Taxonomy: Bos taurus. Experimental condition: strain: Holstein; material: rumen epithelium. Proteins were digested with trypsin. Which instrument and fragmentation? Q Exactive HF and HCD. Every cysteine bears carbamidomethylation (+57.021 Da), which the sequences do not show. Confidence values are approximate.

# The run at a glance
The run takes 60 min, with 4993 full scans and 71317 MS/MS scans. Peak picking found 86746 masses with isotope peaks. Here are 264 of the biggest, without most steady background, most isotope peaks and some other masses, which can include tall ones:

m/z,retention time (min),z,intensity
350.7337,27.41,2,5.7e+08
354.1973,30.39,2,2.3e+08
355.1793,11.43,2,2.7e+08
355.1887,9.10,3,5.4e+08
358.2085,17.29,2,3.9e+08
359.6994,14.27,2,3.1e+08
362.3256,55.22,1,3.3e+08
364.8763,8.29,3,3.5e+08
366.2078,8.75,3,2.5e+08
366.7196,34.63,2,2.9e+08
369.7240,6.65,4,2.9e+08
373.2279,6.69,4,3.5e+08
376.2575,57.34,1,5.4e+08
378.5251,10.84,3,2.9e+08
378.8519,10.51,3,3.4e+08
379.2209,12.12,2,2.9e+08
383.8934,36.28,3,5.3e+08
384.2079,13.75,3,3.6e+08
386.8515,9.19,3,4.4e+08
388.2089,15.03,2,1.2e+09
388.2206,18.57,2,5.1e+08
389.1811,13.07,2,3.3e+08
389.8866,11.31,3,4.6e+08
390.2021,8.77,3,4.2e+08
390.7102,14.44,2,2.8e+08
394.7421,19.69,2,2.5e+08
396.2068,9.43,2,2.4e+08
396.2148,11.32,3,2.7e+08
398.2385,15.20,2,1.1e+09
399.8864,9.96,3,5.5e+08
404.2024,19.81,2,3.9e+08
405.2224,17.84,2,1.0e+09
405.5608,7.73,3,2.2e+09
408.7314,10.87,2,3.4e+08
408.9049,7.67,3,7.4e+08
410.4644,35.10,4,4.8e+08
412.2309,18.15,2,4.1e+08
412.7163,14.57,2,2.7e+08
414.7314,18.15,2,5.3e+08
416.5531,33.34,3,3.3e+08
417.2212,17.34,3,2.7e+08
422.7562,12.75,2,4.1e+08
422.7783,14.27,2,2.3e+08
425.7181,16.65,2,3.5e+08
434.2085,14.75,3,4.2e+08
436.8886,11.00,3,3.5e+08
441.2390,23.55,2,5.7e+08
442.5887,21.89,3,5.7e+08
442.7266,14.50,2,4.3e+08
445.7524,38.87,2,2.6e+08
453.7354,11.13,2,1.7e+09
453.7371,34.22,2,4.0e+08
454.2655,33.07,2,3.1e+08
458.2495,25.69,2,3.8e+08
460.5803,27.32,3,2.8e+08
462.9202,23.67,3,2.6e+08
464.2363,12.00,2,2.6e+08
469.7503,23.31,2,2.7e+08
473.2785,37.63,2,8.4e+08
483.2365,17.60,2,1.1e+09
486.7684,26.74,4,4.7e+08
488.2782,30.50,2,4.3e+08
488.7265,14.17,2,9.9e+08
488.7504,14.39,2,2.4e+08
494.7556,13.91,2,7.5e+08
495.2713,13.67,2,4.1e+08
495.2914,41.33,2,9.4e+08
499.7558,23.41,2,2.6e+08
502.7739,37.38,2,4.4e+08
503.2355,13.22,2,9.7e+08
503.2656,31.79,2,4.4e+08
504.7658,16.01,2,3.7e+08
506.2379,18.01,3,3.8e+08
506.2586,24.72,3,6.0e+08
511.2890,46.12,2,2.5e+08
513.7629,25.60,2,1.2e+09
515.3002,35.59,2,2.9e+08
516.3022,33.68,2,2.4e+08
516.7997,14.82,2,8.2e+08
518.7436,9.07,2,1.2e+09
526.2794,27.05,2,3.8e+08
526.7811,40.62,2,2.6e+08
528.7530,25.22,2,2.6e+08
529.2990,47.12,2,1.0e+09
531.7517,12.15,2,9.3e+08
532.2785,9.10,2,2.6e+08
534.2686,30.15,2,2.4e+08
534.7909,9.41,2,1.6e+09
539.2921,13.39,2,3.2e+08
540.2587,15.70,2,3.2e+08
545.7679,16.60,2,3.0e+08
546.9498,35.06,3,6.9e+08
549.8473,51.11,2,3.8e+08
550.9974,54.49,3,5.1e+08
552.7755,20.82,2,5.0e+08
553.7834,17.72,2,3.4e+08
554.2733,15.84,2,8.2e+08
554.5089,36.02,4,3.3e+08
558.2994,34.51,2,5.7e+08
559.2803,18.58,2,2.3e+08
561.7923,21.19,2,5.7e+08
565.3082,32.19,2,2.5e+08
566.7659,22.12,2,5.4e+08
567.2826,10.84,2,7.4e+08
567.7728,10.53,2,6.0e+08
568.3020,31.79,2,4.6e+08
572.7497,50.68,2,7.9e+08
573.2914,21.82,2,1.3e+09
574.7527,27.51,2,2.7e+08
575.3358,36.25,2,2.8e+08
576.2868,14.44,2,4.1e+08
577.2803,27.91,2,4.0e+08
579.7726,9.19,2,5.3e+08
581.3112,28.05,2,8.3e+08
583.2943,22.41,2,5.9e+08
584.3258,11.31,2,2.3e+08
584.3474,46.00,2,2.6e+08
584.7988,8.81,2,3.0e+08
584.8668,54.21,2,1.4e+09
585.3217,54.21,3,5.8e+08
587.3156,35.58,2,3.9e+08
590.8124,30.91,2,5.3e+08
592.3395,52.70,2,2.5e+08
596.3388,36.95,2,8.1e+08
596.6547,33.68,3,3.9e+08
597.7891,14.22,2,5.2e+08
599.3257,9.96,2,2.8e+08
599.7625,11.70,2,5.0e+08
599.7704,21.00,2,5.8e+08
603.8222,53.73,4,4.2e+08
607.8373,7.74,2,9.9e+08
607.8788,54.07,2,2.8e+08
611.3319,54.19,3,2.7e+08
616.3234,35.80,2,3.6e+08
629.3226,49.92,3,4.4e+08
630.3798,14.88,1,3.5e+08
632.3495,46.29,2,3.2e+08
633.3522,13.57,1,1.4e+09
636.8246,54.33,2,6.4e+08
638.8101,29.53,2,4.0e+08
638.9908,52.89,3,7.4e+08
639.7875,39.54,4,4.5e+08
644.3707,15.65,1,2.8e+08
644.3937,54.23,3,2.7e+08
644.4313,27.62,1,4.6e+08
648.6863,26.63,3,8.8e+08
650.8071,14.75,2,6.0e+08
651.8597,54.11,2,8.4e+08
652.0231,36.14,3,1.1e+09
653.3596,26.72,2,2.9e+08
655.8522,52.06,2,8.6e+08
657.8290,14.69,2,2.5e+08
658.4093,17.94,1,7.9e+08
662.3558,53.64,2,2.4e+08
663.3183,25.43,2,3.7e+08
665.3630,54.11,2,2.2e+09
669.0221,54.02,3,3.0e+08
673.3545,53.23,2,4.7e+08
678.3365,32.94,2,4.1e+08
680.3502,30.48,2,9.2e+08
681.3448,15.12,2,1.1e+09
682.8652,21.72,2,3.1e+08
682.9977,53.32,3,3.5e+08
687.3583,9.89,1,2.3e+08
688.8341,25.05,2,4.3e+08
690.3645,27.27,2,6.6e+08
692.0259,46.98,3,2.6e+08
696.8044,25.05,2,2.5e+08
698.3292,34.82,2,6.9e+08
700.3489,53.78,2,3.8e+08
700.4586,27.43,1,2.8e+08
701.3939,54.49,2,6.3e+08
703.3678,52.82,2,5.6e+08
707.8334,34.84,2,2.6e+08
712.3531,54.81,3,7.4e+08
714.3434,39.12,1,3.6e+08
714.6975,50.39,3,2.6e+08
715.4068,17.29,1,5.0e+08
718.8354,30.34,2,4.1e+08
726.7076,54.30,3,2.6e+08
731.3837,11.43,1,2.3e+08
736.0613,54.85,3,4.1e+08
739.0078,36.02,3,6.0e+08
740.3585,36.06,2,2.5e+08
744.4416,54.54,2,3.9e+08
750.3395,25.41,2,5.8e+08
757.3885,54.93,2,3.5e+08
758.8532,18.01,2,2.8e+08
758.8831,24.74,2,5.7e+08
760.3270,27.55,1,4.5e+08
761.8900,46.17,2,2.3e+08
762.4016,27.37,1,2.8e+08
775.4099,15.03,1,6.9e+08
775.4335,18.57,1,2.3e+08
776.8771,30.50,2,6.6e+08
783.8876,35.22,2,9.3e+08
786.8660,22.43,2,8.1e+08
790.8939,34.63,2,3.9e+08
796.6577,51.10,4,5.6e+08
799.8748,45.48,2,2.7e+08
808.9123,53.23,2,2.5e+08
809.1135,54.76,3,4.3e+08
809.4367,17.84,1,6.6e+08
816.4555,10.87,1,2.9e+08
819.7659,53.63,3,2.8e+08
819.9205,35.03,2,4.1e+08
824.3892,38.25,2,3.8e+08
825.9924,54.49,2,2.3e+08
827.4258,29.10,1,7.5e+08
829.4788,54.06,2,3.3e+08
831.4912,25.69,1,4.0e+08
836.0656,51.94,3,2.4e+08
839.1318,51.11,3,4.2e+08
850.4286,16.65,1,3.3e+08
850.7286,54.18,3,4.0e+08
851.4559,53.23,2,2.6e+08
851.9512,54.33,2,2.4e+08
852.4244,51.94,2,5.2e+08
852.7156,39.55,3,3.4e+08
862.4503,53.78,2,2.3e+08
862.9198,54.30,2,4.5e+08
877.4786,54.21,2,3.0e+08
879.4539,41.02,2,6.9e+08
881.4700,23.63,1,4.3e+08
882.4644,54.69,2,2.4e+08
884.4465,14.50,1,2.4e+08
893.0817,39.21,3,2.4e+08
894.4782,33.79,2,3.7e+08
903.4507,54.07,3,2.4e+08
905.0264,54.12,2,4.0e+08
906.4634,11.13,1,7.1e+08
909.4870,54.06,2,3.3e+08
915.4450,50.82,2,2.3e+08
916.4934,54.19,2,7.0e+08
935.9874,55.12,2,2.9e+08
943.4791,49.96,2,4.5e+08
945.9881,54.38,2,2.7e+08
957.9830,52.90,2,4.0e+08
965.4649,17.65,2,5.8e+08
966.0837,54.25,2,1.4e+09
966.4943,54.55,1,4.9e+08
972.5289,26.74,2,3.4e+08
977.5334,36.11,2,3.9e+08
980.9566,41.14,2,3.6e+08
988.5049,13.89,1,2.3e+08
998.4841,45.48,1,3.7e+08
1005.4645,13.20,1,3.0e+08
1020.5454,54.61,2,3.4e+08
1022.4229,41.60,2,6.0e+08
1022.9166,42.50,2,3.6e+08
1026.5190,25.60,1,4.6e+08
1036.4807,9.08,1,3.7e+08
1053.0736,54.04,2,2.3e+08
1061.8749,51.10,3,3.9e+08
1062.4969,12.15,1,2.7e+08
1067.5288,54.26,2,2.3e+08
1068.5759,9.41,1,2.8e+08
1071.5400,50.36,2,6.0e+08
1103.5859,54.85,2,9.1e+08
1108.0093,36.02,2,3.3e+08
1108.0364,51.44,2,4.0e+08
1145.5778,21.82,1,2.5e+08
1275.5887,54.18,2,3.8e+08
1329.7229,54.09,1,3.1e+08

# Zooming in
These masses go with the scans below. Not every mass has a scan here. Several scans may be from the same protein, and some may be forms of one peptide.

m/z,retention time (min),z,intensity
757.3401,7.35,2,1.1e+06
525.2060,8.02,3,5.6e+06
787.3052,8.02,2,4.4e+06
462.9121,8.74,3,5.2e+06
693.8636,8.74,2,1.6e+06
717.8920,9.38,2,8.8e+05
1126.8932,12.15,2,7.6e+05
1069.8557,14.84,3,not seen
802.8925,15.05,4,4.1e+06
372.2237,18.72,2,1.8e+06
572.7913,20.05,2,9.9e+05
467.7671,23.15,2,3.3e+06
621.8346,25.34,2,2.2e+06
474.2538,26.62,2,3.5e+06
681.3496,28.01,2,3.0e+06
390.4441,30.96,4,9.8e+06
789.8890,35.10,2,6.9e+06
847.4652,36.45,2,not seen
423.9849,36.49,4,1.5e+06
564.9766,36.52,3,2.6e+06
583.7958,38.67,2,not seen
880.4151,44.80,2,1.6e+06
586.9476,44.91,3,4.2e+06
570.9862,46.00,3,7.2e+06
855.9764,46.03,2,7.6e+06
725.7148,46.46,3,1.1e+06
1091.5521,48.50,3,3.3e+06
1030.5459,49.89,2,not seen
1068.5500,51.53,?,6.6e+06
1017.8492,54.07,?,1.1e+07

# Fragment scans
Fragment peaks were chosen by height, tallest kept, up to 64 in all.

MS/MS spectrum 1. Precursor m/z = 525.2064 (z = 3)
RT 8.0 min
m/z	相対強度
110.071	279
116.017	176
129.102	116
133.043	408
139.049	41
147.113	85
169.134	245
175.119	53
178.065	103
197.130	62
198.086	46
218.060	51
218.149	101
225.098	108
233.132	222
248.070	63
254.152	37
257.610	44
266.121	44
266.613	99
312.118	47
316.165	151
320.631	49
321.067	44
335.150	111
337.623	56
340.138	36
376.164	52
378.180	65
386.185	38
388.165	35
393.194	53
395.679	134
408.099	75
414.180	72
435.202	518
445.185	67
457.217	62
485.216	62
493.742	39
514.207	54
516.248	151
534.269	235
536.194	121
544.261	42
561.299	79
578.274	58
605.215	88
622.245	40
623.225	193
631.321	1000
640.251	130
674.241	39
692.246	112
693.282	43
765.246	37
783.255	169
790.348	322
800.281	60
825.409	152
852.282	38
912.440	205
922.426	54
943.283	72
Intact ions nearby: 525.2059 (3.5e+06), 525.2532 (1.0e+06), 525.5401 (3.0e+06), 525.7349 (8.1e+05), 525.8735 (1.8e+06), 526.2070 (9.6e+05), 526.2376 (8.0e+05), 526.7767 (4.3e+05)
Matched peaks: 147.11 is y1, 218.15 is y2, 378.18 is y3, 435.20 is y4, 534.27 is y5, 631.32 is y6, 316.17 is y6^2, 376.16 is b3, 536.19 is b4, 623.23 is b5, 312.12 is b5^2, 783.26 is b6, 943.28 is b7, 129.10 is y1-H2O, 605.22 is b5-H2O, 765.25 is b6-H2O, 388.17 is internal VGCA, 408.10 is internal SCC, 414.18 is internal CPVG, 485.22 is internal PVGCA, 133.04 is immonium C(cam)
Interpretation: KSCCSCCPVGCAK
Confidence in the match: 99%

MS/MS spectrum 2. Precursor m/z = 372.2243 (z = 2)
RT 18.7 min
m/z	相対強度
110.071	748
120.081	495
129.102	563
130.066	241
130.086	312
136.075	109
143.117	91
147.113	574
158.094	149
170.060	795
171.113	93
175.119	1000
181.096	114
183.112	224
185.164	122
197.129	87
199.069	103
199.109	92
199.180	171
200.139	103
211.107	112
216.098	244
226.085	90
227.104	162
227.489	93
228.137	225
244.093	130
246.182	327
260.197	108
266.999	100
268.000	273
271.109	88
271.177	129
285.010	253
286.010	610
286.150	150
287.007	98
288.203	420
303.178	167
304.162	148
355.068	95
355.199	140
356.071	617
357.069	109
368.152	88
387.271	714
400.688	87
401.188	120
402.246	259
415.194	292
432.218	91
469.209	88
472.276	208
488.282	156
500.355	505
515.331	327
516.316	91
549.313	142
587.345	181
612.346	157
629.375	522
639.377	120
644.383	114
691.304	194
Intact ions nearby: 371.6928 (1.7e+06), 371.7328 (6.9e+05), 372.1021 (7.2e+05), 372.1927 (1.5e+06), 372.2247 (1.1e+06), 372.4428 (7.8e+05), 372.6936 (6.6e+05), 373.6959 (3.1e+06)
Matched peaks: 175.12 is y1, 288.20 is y2, 387.27 is y3, 516.32 is y4, 587.35 is y5, 228.14 is b3, 158.09 is y1-NH3, 271.18 is y2-NH3, 129.10 is a2, 200.14 is a3
Interpretation: GVAEVLR
Confidence in the match: 65%
Close rivals: LGGDLLR [10%]; none of these [25%]

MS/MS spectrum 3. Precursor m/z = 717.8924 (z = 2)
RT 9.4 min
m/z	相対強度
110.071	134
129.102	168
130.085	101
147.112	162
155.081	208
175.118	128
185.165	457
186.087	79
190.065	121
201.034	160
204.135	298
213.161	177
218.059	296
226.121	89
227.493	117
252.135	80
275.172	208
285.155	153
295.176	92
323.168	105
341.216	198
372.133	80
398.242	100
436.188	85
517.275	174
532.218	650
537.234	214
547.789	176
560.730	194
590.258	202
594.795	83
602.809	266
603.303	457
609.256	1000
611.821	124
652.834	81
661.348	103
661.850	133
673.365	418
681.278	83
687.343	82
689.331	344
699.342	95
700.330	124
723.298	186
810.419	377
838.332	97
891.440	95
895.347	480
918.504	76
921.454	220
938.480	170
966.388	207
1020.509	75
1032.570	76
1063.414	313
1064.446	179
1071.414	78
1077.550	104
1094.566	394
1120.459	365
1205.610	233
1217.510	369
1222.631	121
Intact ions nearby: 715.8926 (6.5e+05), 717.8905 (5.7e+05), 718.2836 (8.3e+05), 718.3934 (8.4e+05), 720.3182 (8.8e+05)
Matched peaks: 147.11 is y1, 204.14 is y2, 275.17 is y3, 517.28 is y5, 673.37 is y7, 810.42 is y8, 938.48 is y9, 1094.57 is y11, 547.79 is y11^2, 1222.63 is y12, 611.82 is y12^2, 661.35 is y13^2, 213.16 is b2, 341.22 is b3, 398.24 is b4, 918.50 is b9, 1032.57 is b10, 129.10 is y1-H2O, 130.09 is y1-NH3, 921.45 is y9-NH3, 1020.51 is y10-NH3, 1077.55 is y11-NH3, 1205.61 is y12-NH3, 603.30 is y12-NH3^2, 652.83 is y13-NH3^2, 185.17 is a2, 186.09 is internal QG, 285.16 is internal VQG, 110.07 is immonium H, 661.85 is y13^2 M+1
Interpretation: IVQGVQHGVNQAGK
Confidence in the match: 99%

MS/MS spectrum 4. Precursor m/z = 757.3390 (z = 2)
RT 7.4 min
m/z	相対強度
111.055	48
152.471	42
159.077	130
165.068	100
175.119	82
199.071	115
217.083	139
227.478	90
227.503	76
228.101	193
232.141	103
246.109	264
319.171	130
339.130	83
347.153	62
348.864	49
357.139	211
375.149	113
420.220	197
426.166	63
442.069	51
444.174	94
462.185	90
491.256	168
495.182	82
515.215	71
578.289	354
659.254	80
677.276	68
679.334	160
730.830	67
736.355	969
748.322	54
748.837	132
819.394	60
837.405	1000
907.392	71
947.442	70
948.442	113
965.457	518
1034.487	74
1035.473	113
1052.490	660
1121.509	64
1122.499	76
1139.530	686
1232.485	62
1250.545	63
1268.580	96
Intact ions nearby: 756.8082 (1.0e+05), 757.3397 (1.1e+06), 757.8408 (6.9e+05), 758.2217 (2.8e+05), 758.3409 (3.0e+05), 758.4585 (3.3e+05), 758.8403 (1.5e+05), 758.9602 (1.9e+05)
Matched peaks: 175.12 is y1, 232.14 is y2, 319.17 is y3, 420.22 is y4, 491.26 is y5, 578.29 is y6, 679.33 is y7, 736.36 is y8, 837.41 is y9, 965.46 is y10, 1052.49 is y11, 1139.53 is y12, 1268.58 is y13, 159.08 is b2, 246.11 is b3, 375.15 is b4, 462.19 is b5, 677.28 is b7, 819.39 is y9-H2O, 947.44 is y10-H2O, 948.44 is y10-NH3, 1034.49 is y11-H2O, 1035.47 is y11-NH3, 1121.51 is y12-H2O, 1122.50 is y12-NH3, 1250.55 is y13-H2O, 228.10 is b3-H2O, 357.14 is b4-H2O, 444.17 is b5-H2O, 659.25 is b7-H2O, 347.15 is a4, 748.32 is p-H2O^2, 748.84 is p-NH3^2, 199.07 is internal SE-H2O, 217.08 is internal SE
Interpretation: TGSESSQTGTSATSGR
Confidence in the match: 99%

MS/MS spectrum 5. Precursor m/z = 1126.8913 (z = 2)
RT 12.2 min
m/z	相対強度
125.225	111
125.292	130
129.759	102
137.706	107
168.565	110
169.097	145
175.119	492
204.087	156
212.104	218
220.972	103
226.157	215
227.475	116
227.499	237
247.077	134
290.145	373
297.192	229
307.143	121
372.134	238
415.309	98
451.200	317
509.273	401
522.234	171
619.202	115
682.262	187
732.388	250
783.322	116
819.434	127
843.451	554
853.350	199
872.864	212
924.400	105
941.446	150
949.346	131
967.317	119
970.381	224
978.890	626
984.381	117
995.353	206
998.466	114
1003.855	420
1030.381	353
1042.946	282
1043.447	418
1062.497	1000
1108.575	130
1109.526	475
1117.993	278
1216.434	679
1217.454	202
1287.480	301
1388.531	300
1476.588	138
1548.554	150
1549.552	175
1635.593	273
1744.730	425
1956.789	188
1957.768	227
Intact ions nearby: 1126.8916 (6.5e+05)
Matched peaks: 307.14 is y2, 451.20 is y4, 522.23 is y5, 682.26 is y6, 783.32 is y7, 1030.38 is y9, 1216.43 is y11, 1287.48 is y12, 1388.53 is y13, 1548.55 is y14, 1635.59 is y15, 1003.86 is y18^2, 247.08 is b2, 995.35 is y18-NH3^2, 372.13 is internal PNC, 619.20 is internal PNCSC, 1549.55 is y14 M+1
Interpretation: MDPNCSCTAGESCTCAGSCK
Confidence in the match: 99%

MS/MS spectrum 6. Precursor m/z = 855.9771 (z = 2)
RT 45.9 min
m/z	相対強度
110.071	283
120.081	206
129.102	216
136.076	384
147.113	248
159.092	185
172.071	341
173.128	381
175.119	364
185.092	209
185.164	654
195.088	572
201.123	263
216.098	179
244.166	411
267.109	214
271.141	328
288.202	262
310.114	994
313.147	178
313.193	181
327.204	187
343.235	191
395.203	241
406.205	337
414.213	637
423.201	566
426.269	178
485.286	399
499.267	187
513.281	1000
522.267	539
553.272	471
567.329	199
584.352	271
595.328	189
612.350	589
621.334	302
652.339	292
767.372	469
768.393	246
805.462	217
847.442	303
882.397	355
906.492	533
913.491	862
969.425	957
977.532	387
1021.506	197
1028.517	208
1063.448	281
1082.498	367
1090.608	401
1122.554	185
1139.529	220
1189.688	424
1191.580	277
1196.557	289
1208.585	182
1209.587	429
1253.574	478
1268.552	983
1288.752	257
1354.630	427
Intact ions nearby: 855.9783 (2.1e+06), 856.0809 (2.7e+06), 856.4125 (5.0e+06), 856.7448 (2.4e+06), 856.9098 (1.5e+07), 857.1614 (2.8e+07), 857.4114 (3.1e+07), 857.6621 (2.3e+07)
Matched peaks: 147.11 is y1, 906.49 is y8, 977.53 is y9, 1090.61 is y10, 1189.69 is y11, 1288.75 is y12, 195.09 is b2, 310.11 is b3, 423.20 is b4, 522.27 is b5, 621.33 is b6, 805.46 is b8, 129.10 is y1-H2O, 395.20 is a4, 110.07 is immonium H, 136.08 is immonium Y
Interpretation: GHDIVVLAPDASIYIK
Confidence in the match: 99%

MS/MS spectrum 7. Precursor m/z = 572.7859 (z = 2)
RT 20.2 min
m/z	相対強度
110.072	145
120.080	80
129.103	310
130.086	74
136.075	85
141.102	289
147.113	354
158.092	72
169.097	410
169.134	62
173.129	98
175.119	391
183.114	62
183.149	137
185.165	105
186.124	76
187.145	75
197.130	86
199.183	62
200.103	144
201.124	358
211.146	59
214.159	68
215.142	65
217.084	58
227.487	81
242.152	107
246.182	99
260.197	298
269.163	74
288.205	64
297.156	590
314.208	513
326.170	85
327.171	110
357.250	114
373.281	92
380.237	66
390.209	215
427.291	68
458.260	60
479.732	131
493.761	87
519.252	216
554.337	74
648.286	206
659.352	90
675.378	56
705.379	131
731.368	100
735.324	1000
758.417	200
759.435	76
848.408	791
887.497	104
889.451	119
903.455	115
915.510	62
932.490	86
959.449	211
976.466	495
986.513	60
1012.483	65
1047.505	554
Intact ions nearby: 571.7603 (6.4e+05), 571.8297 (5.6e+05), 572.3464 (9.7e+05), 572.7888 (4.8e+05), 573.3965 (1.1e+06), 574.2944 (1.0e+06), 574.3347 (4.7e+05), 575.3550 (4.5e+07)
Matched peaks: 175.12 is y1, 390.21 is y4, 519.25 is y5, 735.32 is y7, 848.41 is y8, 976.47 is y9, 1047.51 is y10, 169.10 is b2, 297.16 is b3, 158.09 is y1-NH3, 959.45 is y9-NH3, 479.73 is y9-H2O^2, 141.10 is a2, 269.16 is a3, 173.13 is internal LS-CO, 183.11 is internal LS-H2O, 200.10 is internal AQ, 201.12 is internal LS
Interpretation: PAQLSEEGSAR
Confidence in the match: 99%

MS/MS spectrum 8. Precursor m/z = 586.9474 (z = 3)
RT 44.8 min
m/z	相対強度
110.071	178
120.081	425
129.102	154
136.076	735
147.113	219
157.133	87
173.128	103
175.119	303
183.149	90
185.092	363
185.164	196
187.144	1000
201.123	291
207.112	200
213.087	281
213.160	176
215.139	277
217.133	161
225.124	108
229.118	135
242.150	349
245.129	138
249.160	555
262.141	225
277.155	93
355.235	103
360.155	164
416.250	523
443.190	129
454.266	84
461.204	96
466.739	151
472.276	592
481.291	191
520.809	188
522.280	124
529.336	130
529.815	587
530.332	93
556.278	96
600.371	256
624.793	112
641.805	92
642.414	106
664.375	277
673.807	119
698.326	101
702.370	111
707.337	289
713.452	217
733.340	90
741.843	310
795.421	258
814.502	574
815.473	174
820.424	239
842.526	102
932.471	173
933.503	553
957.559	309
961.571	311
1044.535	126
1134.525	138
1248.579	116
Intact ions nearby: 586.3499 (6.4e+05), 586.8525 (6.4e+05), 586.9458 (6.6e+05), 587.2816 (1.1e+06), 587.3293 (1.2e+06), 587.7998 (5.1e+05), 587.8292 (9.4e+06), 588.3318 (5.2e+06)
Matched peaks: 175.12 is y1, 664.38 is y5, 795.42 is y6, 932.47 is y7, 466.74 is y7^2, 1134.53 is y9, 1248.58 is y10, 624.79 is y10^2, 698.33 is y11^2, 741.84 is y12^2, 277.16 is b2, 733.34 is y12-NH3^2, 249.16 is a2, 110.07 is immonium H, 120.08 is immonium F, 136.08 is immonium Y
Interpretation: YLSFNSDHMTFLQR
Confidence in the match: 99%
Likely also present: IQLISNMLDK/2 at m/z 587.83, with 147.11 is y1, 242.15 is b2, 262.14 is y2, 355.24 is b3, 707.34 is y6, 820.42 is y7, 933.50 is y8

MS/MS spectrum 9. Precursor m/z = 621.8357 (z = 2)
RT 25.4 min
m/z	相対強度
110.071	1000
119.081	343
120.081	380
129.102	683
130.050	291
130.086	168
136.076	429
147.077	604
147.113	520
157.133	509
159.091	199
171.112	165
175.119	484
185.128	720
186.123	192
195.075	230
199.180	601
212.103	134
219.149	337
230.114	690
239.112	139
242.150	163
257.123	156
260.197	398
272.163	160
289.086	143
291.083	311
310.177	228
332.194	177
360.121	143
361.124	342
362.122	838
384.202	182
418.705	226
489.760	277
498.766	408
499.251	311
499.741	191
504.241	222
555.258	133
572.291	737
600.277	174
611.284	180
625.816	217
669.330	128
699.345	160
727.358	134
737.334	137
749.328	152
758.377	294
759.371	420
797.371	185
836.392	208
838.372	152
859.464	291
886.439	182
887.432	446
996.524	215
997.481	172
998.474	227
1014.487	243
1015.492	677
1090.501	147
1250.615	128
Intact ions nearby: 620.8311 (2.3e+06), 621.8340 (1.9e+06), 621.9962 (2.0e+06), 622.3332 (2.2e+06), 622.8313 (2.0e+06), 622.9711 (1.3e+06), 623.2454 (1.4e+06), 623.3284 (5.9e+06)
Matched peaks: 147.11 is y1, 260.20 is y2, 859.46 is y7, 996.52 is y8, 498.77 is y8^2, 384.20 is b3, 600.28 is b5, 699.35 is b6, 418.71 is b7^2, 129.10 is y1-H2O, 130.09 is y1-NH3, 489.76 is y8-H2O^2, 219.15 is a2, 110.07 is immonium H, 120.08 is immonium F
Interpretation: FVHTDVHFLK
Confidence in the match: 99%

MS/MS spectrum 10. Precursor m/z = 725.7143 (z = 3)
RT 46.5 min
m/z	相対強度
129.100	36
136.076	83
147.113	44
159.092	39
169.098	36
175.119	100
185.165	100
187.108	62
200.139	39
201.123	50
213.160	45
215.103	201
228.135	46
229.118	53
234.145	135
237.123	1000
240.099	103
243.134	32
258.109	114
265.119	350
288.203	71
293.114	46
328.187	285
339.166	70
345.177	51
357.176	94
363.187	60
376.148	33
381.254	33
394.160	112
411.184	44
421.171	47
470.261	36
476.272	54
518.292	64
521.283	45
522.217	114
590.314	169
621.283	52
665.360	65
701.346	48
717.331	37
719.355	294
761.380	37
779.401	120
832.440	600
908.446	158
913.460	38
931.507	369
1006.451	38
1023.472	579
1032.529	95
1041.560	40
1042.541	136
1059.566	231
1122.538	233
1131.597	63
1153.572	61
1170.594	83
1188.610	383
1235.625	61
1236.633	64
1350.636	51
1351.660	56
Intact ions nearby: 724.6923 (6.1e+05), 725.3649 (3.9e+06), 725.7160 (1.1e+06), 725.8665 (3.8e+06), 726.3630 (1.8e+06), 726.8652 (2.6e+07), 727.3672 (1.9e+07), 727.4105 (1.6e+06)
Matched peaks: 175.12 is y1, 761.38 is y6, 1032.53 is y9, 1131.60 is y10, 717.33 is b7, 228.14 is a3, 136.08 is immonium Y
Interpretation: PTGYNPSITIVGTLEAEKER
Confidence in the match: 50%
Close rivals: none of these [50%]

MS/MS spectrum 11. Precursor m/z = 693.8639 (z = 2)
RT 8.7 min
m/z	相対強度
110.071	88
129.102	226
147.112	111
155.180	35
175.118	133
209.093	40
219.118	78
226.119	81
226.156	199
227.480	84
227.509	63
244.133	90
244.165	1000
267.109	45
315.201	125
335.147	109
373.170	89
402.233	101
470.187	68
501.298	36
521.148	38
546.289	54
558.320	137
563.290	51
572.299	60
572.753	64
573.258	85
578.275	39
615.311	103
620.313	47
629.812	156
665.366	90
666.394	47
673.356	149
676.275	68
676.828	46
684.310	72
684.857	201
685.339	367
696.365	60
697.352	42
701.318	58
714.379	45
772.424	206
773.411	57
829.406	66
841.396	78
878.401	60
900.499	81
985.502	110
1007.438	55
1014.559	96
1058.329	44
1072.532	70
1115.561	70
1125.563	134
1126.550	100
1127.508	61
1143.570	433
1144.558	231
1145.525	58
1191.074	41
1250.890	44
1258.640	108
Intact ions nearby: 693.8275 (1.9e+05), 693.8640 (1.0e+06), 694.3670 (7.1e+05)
Matched peaks: 147.11 is y1, 244.17 is y2, 315.20 is y3, 402.23 is y4, 501.30 is y5, 558.32 is y6, 673.36 is y7, 772.42 is y8, 900.50 is y9, 1014.56 is y10, 572.30 is y11^2, 1258.64 is y12, 629.81 is y12^2, 244.13 is b2, 373.17 is b3, 615.31 is b5, 714.38 is b6, 829.41 is b7, 985.50 is b9, 1072.53 is b10, 1143.57 is b11, 129.10 is y1-H2O, 226.16 is y2-H2O, 226.12 is b2-H2O, 470.19 is b4-NH3, 696.37 is b6-H2O, 697.35 is b6-NH3, 1125.56 is b11-H2O, 1126.55 is b11-NH3, 563.29 is b11-H2O^2, 684.86 is p-H2O^2, 685.34 is p-NH3^2
Interpretation: KDENKVDGVSAPK
Confidence in the match: 99%

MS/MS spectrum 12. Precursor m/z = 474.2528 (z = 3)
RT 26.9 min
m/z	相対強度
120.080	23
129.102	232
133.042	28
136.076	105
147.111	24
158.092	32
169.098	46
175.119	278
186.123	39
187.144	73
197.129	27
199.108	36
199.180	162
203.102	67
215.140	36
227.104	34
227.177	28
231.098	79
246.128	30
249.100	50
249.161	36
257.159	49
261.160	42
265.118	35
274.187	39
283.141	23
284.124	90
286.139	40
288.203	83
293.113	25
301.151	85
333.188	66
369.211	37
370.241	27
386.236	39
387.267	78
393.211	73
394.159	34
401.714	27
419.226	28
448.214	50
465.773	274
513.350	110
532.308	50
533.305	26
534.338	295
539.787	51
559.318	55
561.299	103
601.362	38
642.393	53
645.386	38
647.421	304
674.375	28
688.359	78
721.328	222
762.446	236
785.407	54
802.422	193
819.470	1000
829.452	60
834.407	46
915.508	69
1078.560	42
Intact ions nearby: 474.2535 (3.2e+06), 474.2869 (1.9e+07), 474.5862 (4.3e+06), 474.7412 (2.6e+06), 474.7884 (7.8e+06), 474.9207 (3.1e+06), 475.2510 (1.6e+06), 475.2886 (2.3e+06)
Matched peaks: none made
Interpretation: unidentified
Part of the spectrum fits: KGDIFLVR/2 at m/z 474.29, with 175.12 is y1, 186.12 is b2, 274.19 is y2, 301.15 is b3, 534.34 is y4, 561.30 is b5, 647.42 is y5, 762.45 is y6, 819.47 is y7

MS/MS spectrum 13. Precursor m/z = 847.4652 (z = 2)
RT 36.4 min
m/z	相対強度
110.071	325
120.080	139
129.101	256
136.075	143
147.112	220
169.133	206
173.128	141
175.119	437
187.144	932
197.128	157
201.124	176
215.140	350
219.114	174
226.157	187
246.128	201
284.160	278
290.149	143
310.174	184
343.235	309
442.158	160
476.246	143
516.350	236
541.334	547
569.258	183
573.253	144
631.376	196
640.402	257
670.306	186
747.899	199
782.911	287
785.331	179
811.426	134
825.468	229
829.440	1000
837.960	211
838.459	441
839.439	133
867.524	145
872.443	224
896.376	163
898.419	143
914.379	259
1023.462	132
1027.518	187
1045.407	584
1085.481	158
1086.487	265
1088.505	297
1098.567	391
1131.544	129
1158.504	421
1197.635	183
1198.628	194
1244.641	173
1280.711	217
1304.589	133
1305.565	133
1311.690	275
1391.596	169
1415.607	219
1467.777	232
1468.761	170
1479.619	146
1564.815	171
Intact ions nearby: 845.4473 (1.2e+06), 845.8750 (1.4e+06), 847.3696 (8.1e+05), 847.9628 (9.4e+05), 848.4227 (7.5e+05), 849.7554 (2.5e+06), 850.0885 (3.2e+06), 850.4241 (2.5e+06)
Matched peaks: 175.12 is y1, 825.47 is y6, 1027.52 is y8, 1098.57 is y9, 1197.64 is y10, 1311.69 is y11, 1467.78 is y13, 1564.82 is y14, 782.91 is y14^2, 226.16 is b2, 837.96 is p-H2O^2, 838.46 is p-NH3^2, 110.07 is immonium H, 1198.63 is y10 M+1
Interpretation: KPGVNVASDWTIHLR at M+1
Confidence in the match: 99%

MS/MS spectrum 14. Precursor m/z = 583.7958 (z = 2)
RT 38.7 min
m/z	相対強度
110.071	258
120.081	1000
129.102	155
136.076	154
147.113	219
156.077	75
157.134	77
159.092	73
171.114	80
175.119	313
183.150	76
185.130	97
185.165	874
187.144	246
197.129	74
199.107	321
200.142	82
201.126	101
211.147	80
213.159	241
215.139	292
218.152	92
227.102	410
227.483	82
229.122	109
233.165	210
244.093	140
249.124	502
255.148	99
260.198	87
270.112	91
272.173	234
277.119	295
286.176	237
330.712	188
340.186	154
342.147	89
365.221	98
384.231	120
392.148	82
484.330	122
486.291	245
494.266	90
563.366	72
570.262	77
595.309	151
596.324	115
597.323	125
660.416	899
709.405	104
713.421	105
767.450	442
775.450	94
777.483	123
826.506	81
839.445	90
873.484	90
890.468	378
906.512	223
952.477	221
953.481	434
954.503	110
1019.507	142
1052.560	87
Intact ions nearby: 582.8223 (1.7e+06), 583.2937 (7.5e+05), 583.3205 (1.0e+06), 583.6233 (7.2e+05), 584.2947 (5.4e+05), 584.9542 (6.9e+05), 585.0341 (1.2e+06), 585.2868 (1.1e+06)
Matched peaks: 175.12 is y1, 563.37 is y4, 660.42 is y5, 330.71 is y5^2, 775.45 is y6, 890.47 is y7, 1019.51 is y8, 277.12 is b2, 392.15 is b3, 249.12 is a2, 120.08 is immonium F
Interpretation: FEDDPFLKR
Confidence in the match: 99%

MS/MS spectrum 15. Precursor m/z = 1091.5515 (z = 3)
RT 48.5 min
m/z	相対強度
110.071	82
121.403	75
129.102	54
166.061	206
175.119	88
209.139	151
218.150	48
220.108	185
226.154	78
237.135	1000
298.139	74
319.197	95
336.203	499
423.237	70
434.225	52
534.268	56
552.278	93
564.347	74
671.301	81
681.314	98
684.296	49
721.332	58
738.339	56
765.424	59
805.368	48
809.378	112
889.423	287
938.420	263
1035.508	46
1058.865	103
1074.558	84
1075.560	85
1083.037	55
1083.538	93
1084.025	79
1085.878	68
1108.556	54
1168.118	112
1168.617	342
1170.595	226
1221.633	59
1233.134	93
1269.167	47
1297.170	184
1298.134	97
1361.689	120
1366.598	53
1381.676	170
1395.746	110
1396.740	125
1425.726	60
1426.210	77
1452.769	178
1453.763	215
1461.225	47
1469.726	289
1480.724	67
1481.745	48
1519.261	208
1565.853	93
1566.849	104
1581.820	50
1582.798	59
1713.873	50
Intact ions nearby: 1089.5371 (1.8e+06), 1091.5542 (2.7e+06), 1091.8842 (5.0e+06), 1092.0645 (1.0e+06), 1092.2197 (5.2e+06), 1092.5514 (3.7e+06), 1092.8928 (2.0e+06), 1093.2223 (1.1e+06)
Matched peaks: 218.15 is y2, 319.20 is y3, 434.23 is y4, 721.33 is y7, 889.42 is y9, 1170.60 is y12, 1395.75 is y14, 1452.77 is y15, 1565.85 is y16, 1168.12 is y23^2, 237.14 is b2, 336.20 is b3, 423.24 is b4, 552.28 is b5, 681.31 is b6, 738.34 is b7, 809.38 is b8, 938.42 is b9, 1366.60 is b13, 129.10 is y1-H2O, 534.27 is b5-H2O, 209.14 is a2, 1085.88 is p-NH3^3, 226.15 is internal PK, 298.14 is internal AEP, 110.07 is immonium H, 1396.74 is y14 M+1, 1453.76 is y15 M+1, 1566.85 is y16 M+1
Interpretation: VHVSEEGAEPEAMLEVLGPKPALPAGTEDTAK
Confidence in the match: 99%

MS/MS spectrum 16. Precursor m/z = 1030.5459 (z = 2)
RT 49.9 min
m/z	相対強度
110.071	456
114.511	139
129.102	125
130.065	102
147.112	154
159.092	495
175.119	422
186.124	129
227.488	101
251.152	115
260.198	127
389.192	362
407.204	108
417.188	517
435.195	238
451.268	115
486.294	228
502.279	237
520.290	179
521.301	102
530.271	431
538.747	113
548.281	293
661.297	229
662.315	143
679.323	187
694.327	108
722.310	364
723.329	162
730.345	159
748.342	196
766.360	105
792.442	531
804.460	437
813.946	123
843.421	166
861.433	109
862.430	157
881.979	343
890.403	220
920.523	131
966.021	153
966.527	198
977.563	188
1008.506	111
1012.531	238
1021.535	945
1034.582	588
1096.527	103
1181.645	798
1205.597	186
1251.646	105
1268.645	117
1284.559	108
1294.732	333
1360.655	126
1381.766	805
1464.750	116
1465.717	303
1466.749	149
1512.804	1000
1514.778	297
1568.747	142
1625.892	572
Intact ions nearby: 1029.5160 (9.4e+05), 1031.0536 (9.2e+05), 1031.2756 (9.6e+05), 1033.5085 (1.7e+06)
Matched peaks: 175.12 is y1, 451.27 is y3, 792.44 is y6, 977.56 is y8, 1034.58 is y9, 1181.65 is y10, 1294.73 is y11, 1381.77 is y12, 1512.80 is y13, 1625.89 is y14, 881.98 is y15^2, 966.02 is y17^2, 435.20 is b4, 548.28 is b5, 679.32 is b6, 766.36 is b7, 1268.65 is b12, 417.19 is b4-H2O, 530.27 is b5-H2O, 748.34 is b7-H2O, 861.43 is b8-H2O, 1008.51 is b9-H2O, 407.20 is a4, 520.29 is a5, 1021.54 is p-H2O^2, 186.12 is internal GK, 251.15 is internal HL, 110.07 is immonium H, 966.53 is y17^2 M+1
Interpretation: EPAHLMSLFGGKPMIIYR
Confidence in the match: 99%

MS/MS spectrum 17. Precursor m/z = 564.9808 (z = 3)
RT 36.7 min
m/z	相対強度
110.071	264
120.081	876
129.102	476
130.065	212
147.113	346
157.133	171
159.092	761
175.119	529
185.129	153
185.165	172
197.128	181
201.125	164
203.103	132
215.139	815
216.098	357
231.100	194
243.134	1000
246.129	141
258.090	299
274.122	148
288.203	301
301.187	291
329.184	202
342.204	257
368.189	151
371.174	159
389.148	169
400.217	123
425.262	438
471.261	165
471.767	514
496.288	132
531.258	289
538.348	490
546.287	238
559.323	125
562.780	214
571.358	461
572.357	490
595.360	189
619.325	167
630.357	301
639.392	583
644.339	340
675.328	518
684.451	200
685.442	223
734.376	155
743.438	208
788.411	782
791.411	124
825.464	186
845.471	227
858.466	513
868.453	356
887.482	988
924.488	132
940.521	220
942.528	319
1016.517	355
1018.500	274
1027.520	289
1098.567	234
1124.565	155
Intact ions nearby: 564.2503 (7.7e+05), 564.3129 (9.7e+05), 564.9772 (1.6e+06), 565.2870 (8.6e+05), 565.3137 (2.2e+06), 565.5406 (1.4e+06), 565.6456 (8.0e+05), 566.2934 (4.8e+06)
Matched peaks: 175.12 is y1, 288.20 is y2, 425.26 is y3, 538.35 is y4, 639.39 is y5, 825.46 is y6, 1027.52 is y8, 1098.57 is y9, 496.29 is b5, 595.36 is b6, 868.45 is b9, 389.15 is internal SDW, 110.07 is immonium H, 159.09 is immonium W
Interpretation: KPGVNVASDWTIHLR
Confidence in the match: 99%
Likely also present: IEVLEEELR/2 at m/z 565.31, with 243.13 is b2, 342.20 is b3, 546.29 is y4, 675.33 is y5, 788.41 is y6, 887.48 is y7

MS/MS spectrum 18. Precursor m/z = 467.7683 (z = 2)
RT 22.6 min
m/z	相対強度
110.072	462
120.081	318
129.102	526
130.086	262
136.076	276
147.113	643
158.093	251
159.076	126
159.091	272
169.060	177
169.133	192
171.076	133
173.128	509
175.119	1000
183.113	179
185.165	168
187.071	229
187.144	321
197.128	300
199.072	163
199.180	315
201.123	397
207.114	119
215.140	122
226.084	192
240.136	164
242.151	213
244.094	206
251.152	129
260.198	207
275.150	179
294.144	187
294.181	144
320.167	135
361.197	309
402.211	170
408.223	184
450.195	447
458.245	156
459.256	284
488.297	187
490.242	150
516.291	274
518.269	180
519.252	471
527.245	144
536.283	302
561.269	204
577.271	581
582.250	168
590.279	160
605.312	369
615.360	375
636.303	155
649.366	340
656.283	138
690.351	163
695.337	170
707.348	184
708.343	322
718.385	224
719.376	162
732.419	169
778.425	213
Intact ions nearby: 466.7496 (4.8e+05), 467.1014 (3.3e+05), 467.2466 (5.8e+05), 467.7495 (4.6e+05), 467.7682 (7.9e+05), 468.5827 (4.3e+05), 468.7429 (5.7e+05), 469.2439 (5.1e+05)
Matched peaks: 175.12 is y1, 615.36 is y5, 778.43 is y6, 320.17 is b2, 516.29 is b4, 158.09 is y1-NH3, 402.21 is y3-NH3, 488.30 is a4, 459.26 is p-NH3^2, 120.08 is immonium F, 136.08 is immonium Y
Interpretation: RYPVPFR
Confidence in the match: 95%

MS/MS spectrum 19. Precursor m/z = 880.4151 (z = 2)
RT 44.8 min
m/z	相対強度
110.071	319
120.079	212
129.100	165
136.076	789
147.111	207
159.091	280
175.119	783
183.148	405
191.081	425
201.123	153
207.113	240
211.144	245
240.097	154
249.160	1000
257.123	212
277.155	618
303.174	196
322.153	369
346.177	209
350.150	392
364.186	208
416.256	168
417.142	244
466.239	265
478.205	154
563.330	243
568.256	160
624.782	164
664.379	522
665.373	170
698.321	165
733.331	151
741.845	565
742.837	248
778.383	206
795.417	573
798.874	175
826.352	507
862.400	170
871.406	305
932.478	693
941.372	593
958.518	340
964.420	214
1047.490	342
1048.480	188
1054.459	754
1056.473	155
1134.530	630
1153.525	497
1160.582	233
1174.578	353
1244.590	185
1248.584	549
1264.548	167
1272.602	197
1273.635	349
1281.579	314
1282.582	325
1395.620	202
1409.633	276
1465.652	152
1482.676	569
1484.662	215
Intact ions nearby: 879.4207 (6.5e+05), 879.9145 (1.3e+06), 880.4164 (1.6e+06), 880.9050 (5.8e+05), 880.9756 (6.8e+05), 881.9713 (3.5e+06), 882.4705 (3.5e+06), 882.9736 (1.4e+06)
Matched peaks: 175.12 is y1, 303.17 is y2, 416.26 is y3, 563.33 is y4, 664.38 is y5, 795.42 is y6, 932.48 is y7, 1047.49 is y8, 1134.53 is y9, 1248.58 is y10, 624.78 is y10^2, 1395.62 is y11, 698.32 is y11^2, 1482.68 is y12, 741.85 is y12^2, 277.16 is b2, 364.19 is b3, 964.42 is b8, 778.38 is y6-NH3, 1465.65 is y12-NH3, 733.33 is y12-NH3^2, 346.18 is b3-H2O, 249.16 is a2, 871.41 is p-NH3^2, 201.12 is internal LS, 110.07 is immonium H, 120.08 is immonium F, 136.08 is immonium Y
Interpretation: YLSFNSDHMTFLQR at M+1
Confidence in the match: 99%

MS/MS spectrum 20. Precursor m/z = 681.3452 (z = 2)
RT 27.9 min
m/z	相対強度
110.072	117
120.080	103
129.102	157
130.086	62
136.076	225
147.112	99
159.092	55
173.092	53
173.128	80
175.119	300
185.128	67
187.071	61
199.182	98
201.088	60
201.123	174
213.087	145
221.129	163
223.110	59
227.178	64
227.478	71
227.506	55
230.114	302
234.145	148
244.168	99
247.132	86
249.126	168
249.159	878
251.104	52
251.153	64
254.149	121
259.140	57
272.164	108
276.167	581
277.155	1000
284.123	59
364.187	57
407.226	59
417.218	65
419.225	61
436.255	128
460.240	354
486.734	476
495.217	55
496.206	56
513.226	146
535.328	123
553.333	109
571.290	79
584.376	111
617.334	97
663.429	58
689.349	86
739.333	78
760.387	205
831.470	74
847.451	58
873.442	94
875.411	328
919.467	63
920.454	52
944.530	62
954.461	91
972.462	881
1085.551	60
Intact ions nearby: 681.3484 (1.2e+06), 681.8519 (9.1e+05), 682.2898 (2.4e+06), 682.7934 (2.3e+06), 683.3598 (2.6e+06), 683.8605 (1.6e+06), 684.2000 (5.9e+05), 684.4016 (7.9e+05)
Matched peaks: 147.11 is y1, 234.15 is y2, 460.24 is y4, 689.35 is y6, 760.39 is y7, 875.41 is y8, 972.46 is y9, 486.73 is y9^2, 1085.55 is y10, 277.16 is b2, 129.10 is y1-H2O, 130.09 is y1-NH3, 954.46 is y9-H2O, 259.14 is b2-H2O, 249.16 is a2, 173.09 is internal AT, 187.07 is internal N[Deamidated]A, 213.09 is internal PN[Deamidated], 230.11 is internal TQ, 284.12 is internal PN[Deamidated]A, 136.08 is immonium Y
Interpretation: YLIPN[Deamidated]ATQPESK
Confidence in the match: 99%

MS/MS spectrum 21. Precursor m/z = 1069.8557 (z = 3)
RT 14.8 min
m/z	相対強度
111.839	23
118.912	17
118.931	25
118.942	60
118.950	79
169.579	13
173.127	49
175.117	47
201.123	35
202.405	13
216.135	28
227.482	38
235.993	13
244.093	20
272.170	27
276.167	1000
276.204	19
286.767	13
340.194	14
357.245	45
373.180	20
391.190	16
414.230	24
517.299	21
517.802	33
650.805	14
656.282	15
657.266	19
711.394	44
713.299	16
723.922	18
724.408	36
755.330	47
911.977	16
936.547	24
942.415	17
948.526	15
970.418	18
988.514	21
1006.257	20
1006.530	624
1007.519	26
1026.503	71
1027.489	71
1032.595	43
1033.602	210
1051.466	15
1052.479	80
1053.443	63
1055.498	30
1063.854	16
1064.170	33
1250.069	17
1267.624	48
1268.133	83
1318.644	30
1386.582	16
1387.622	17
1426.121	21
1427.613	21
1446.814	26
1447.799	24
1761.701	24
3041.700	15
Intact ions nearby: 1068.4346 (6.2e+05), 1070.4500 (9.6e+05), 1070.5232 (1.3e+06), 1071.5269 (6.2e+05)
Matched peaks: 357.25 is y3, 711.39 is y6, 936.55 is y8, 1033.60 is y9, 517.30 is y9^2, 1446.81 is y13, 1267.62 is y22^2, 201.12 is b2, 1386.58 is b12, 1761.70 is b15, 1426.12 is b25^2, 656.28 is b6-H2O, 657.27 is b6-NH3, 173.13 is a2, 1064.17 is p-NH3^3, 1268.13 is y22^2 M+1
Interpretation: SLENETPNKEEDCQSPTSKPPKPEQPLK
Confidence in the match: 90%

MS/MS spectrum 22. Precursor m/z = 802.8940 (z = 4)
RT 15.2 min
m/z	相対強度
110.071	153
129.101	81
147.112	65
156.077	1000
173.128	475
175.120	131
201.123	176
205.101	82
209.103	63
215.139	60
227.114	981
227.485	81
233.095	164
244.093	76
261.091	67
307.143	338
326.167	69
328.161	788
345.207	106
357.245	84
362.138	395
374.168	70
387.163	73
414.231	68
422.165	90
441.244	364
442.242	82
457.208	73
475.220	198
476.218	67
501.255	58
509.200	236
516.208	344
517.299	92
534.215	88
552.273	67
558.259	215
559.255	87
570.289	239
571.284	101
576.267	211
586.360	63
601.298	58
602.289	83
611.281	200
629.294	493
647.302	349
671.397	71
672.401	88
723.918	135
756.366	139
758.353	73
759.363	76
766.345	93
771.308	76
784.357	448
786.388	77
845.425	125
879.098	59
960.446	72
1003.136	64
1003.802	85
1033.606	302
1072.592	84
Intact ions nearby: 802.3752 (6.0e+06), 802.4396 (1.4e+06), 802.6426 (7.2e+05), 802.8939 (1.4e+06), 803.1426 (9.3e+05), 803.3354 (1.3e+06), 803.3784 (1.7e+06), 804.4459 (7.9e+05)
Matched peaks: none made
Interpretation: no peptide assigned

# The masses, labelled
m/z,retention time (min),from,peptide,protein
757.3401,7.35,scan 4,TGSESSQTGTSATSGR,EIF4B
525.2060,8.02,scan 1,KSCCSCCPVGCAK,MT2A (or a close relative)
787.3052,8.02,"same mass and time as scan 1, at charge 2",KSCCSCCPVGCAK,MT2A (or a close relative)
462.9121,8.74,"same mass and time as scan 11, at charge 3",KDENKVDGVSAPK,EIF4B
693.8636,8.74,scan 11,KDENKVDGVSAPK,EIF4B
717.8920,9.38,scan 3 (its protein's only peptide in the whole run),IVQGVQHGVNQAGK,SBSN (rests on one peptide)
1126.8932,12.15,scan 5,MDPNCSCTAGESCTCAGSCK,MT2A
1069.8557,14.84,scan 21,SLENETPNKEEDCQSPTSKPPKPEQPLK,EIF4B
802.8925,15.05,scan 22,unlabelled,-
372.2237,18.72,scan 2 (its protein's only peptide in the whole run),GVAEVLR (uncertain),"SLC44A2, if the peptide is right (rests on one peptide)"
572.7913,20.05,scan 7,PAQLSEEGSAR,EIF4B
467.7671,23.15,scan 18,RYPVPFR,UGT1A1
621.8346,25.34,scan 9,FVHTDVHFLK,ITGA6
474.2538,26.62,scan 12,unlabelled,-
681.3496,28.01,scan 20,YLIPN[Deamidated]ATQPESK,YWHAB
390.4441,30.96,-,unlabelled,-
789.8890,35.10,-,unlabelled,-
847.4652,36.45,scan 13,KPGVNVASDWTIHLR at M+1,GANAB
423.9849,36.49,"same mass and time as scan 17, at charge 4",KPGVNVASDWTIHLR,GANAB
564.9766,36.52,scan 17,KPGVNVASDWTIHLR,GANAB
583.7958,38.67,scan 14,FEDDPFLKR,UGT1A1
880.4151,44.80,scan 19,YLSFNSDHMTFLQR at M+1,UGT1A1
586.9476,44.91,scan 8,YLSFNSDHMTFLQR,UGT1A1
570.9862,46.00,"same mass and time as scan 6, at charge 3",GHDIVVLAPDASIYIK,UGT1A1
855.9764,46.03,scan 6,GHDIVVLAPDASIYIK,UGT1A1
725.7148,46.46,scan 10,PTGYNPSITIVGTLEAEKER (only a guess),"ITGA6, if the peptide is right"
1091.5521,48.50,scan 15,VHVSEEGAEPEAMLEVLGPKPALPAGTEDTAK,GSN
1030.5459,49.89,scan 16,EPAHLMSLFGGKPMIIYR,GSN
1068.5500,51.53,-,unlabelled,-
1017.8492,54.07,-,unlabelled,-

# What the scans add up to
- Scans 1 and 5: 2 peptides of Metallothionein-2 (MT2A, P68301). These scans cover residues 1-20 and 31-43 of its 61 residues. 1 of the peptides could also come from a close relative.
- Scans 4, 7, 11 and 21: 4 peptides of Eukaryotic translation initiation factor 4B (EIF4B, F1MYS7). These scans cover residues 420-435, 450-477 and 519-542 of its 615 residues.
- Scans 6, 8, 14, 18 and 19: 4 peptides of UDP-glucuronosyltransferase (UGT1A1, A7YWD3). These scans cover residues 54-69, 78-84, 100-108 and 196-209 of its 533 residues.
- Scans 15 and 16: 2 peptides of Gelsolin (GSN, Q3SX14). These scans cover residues 207-238 and 480-497 of its 731 residues.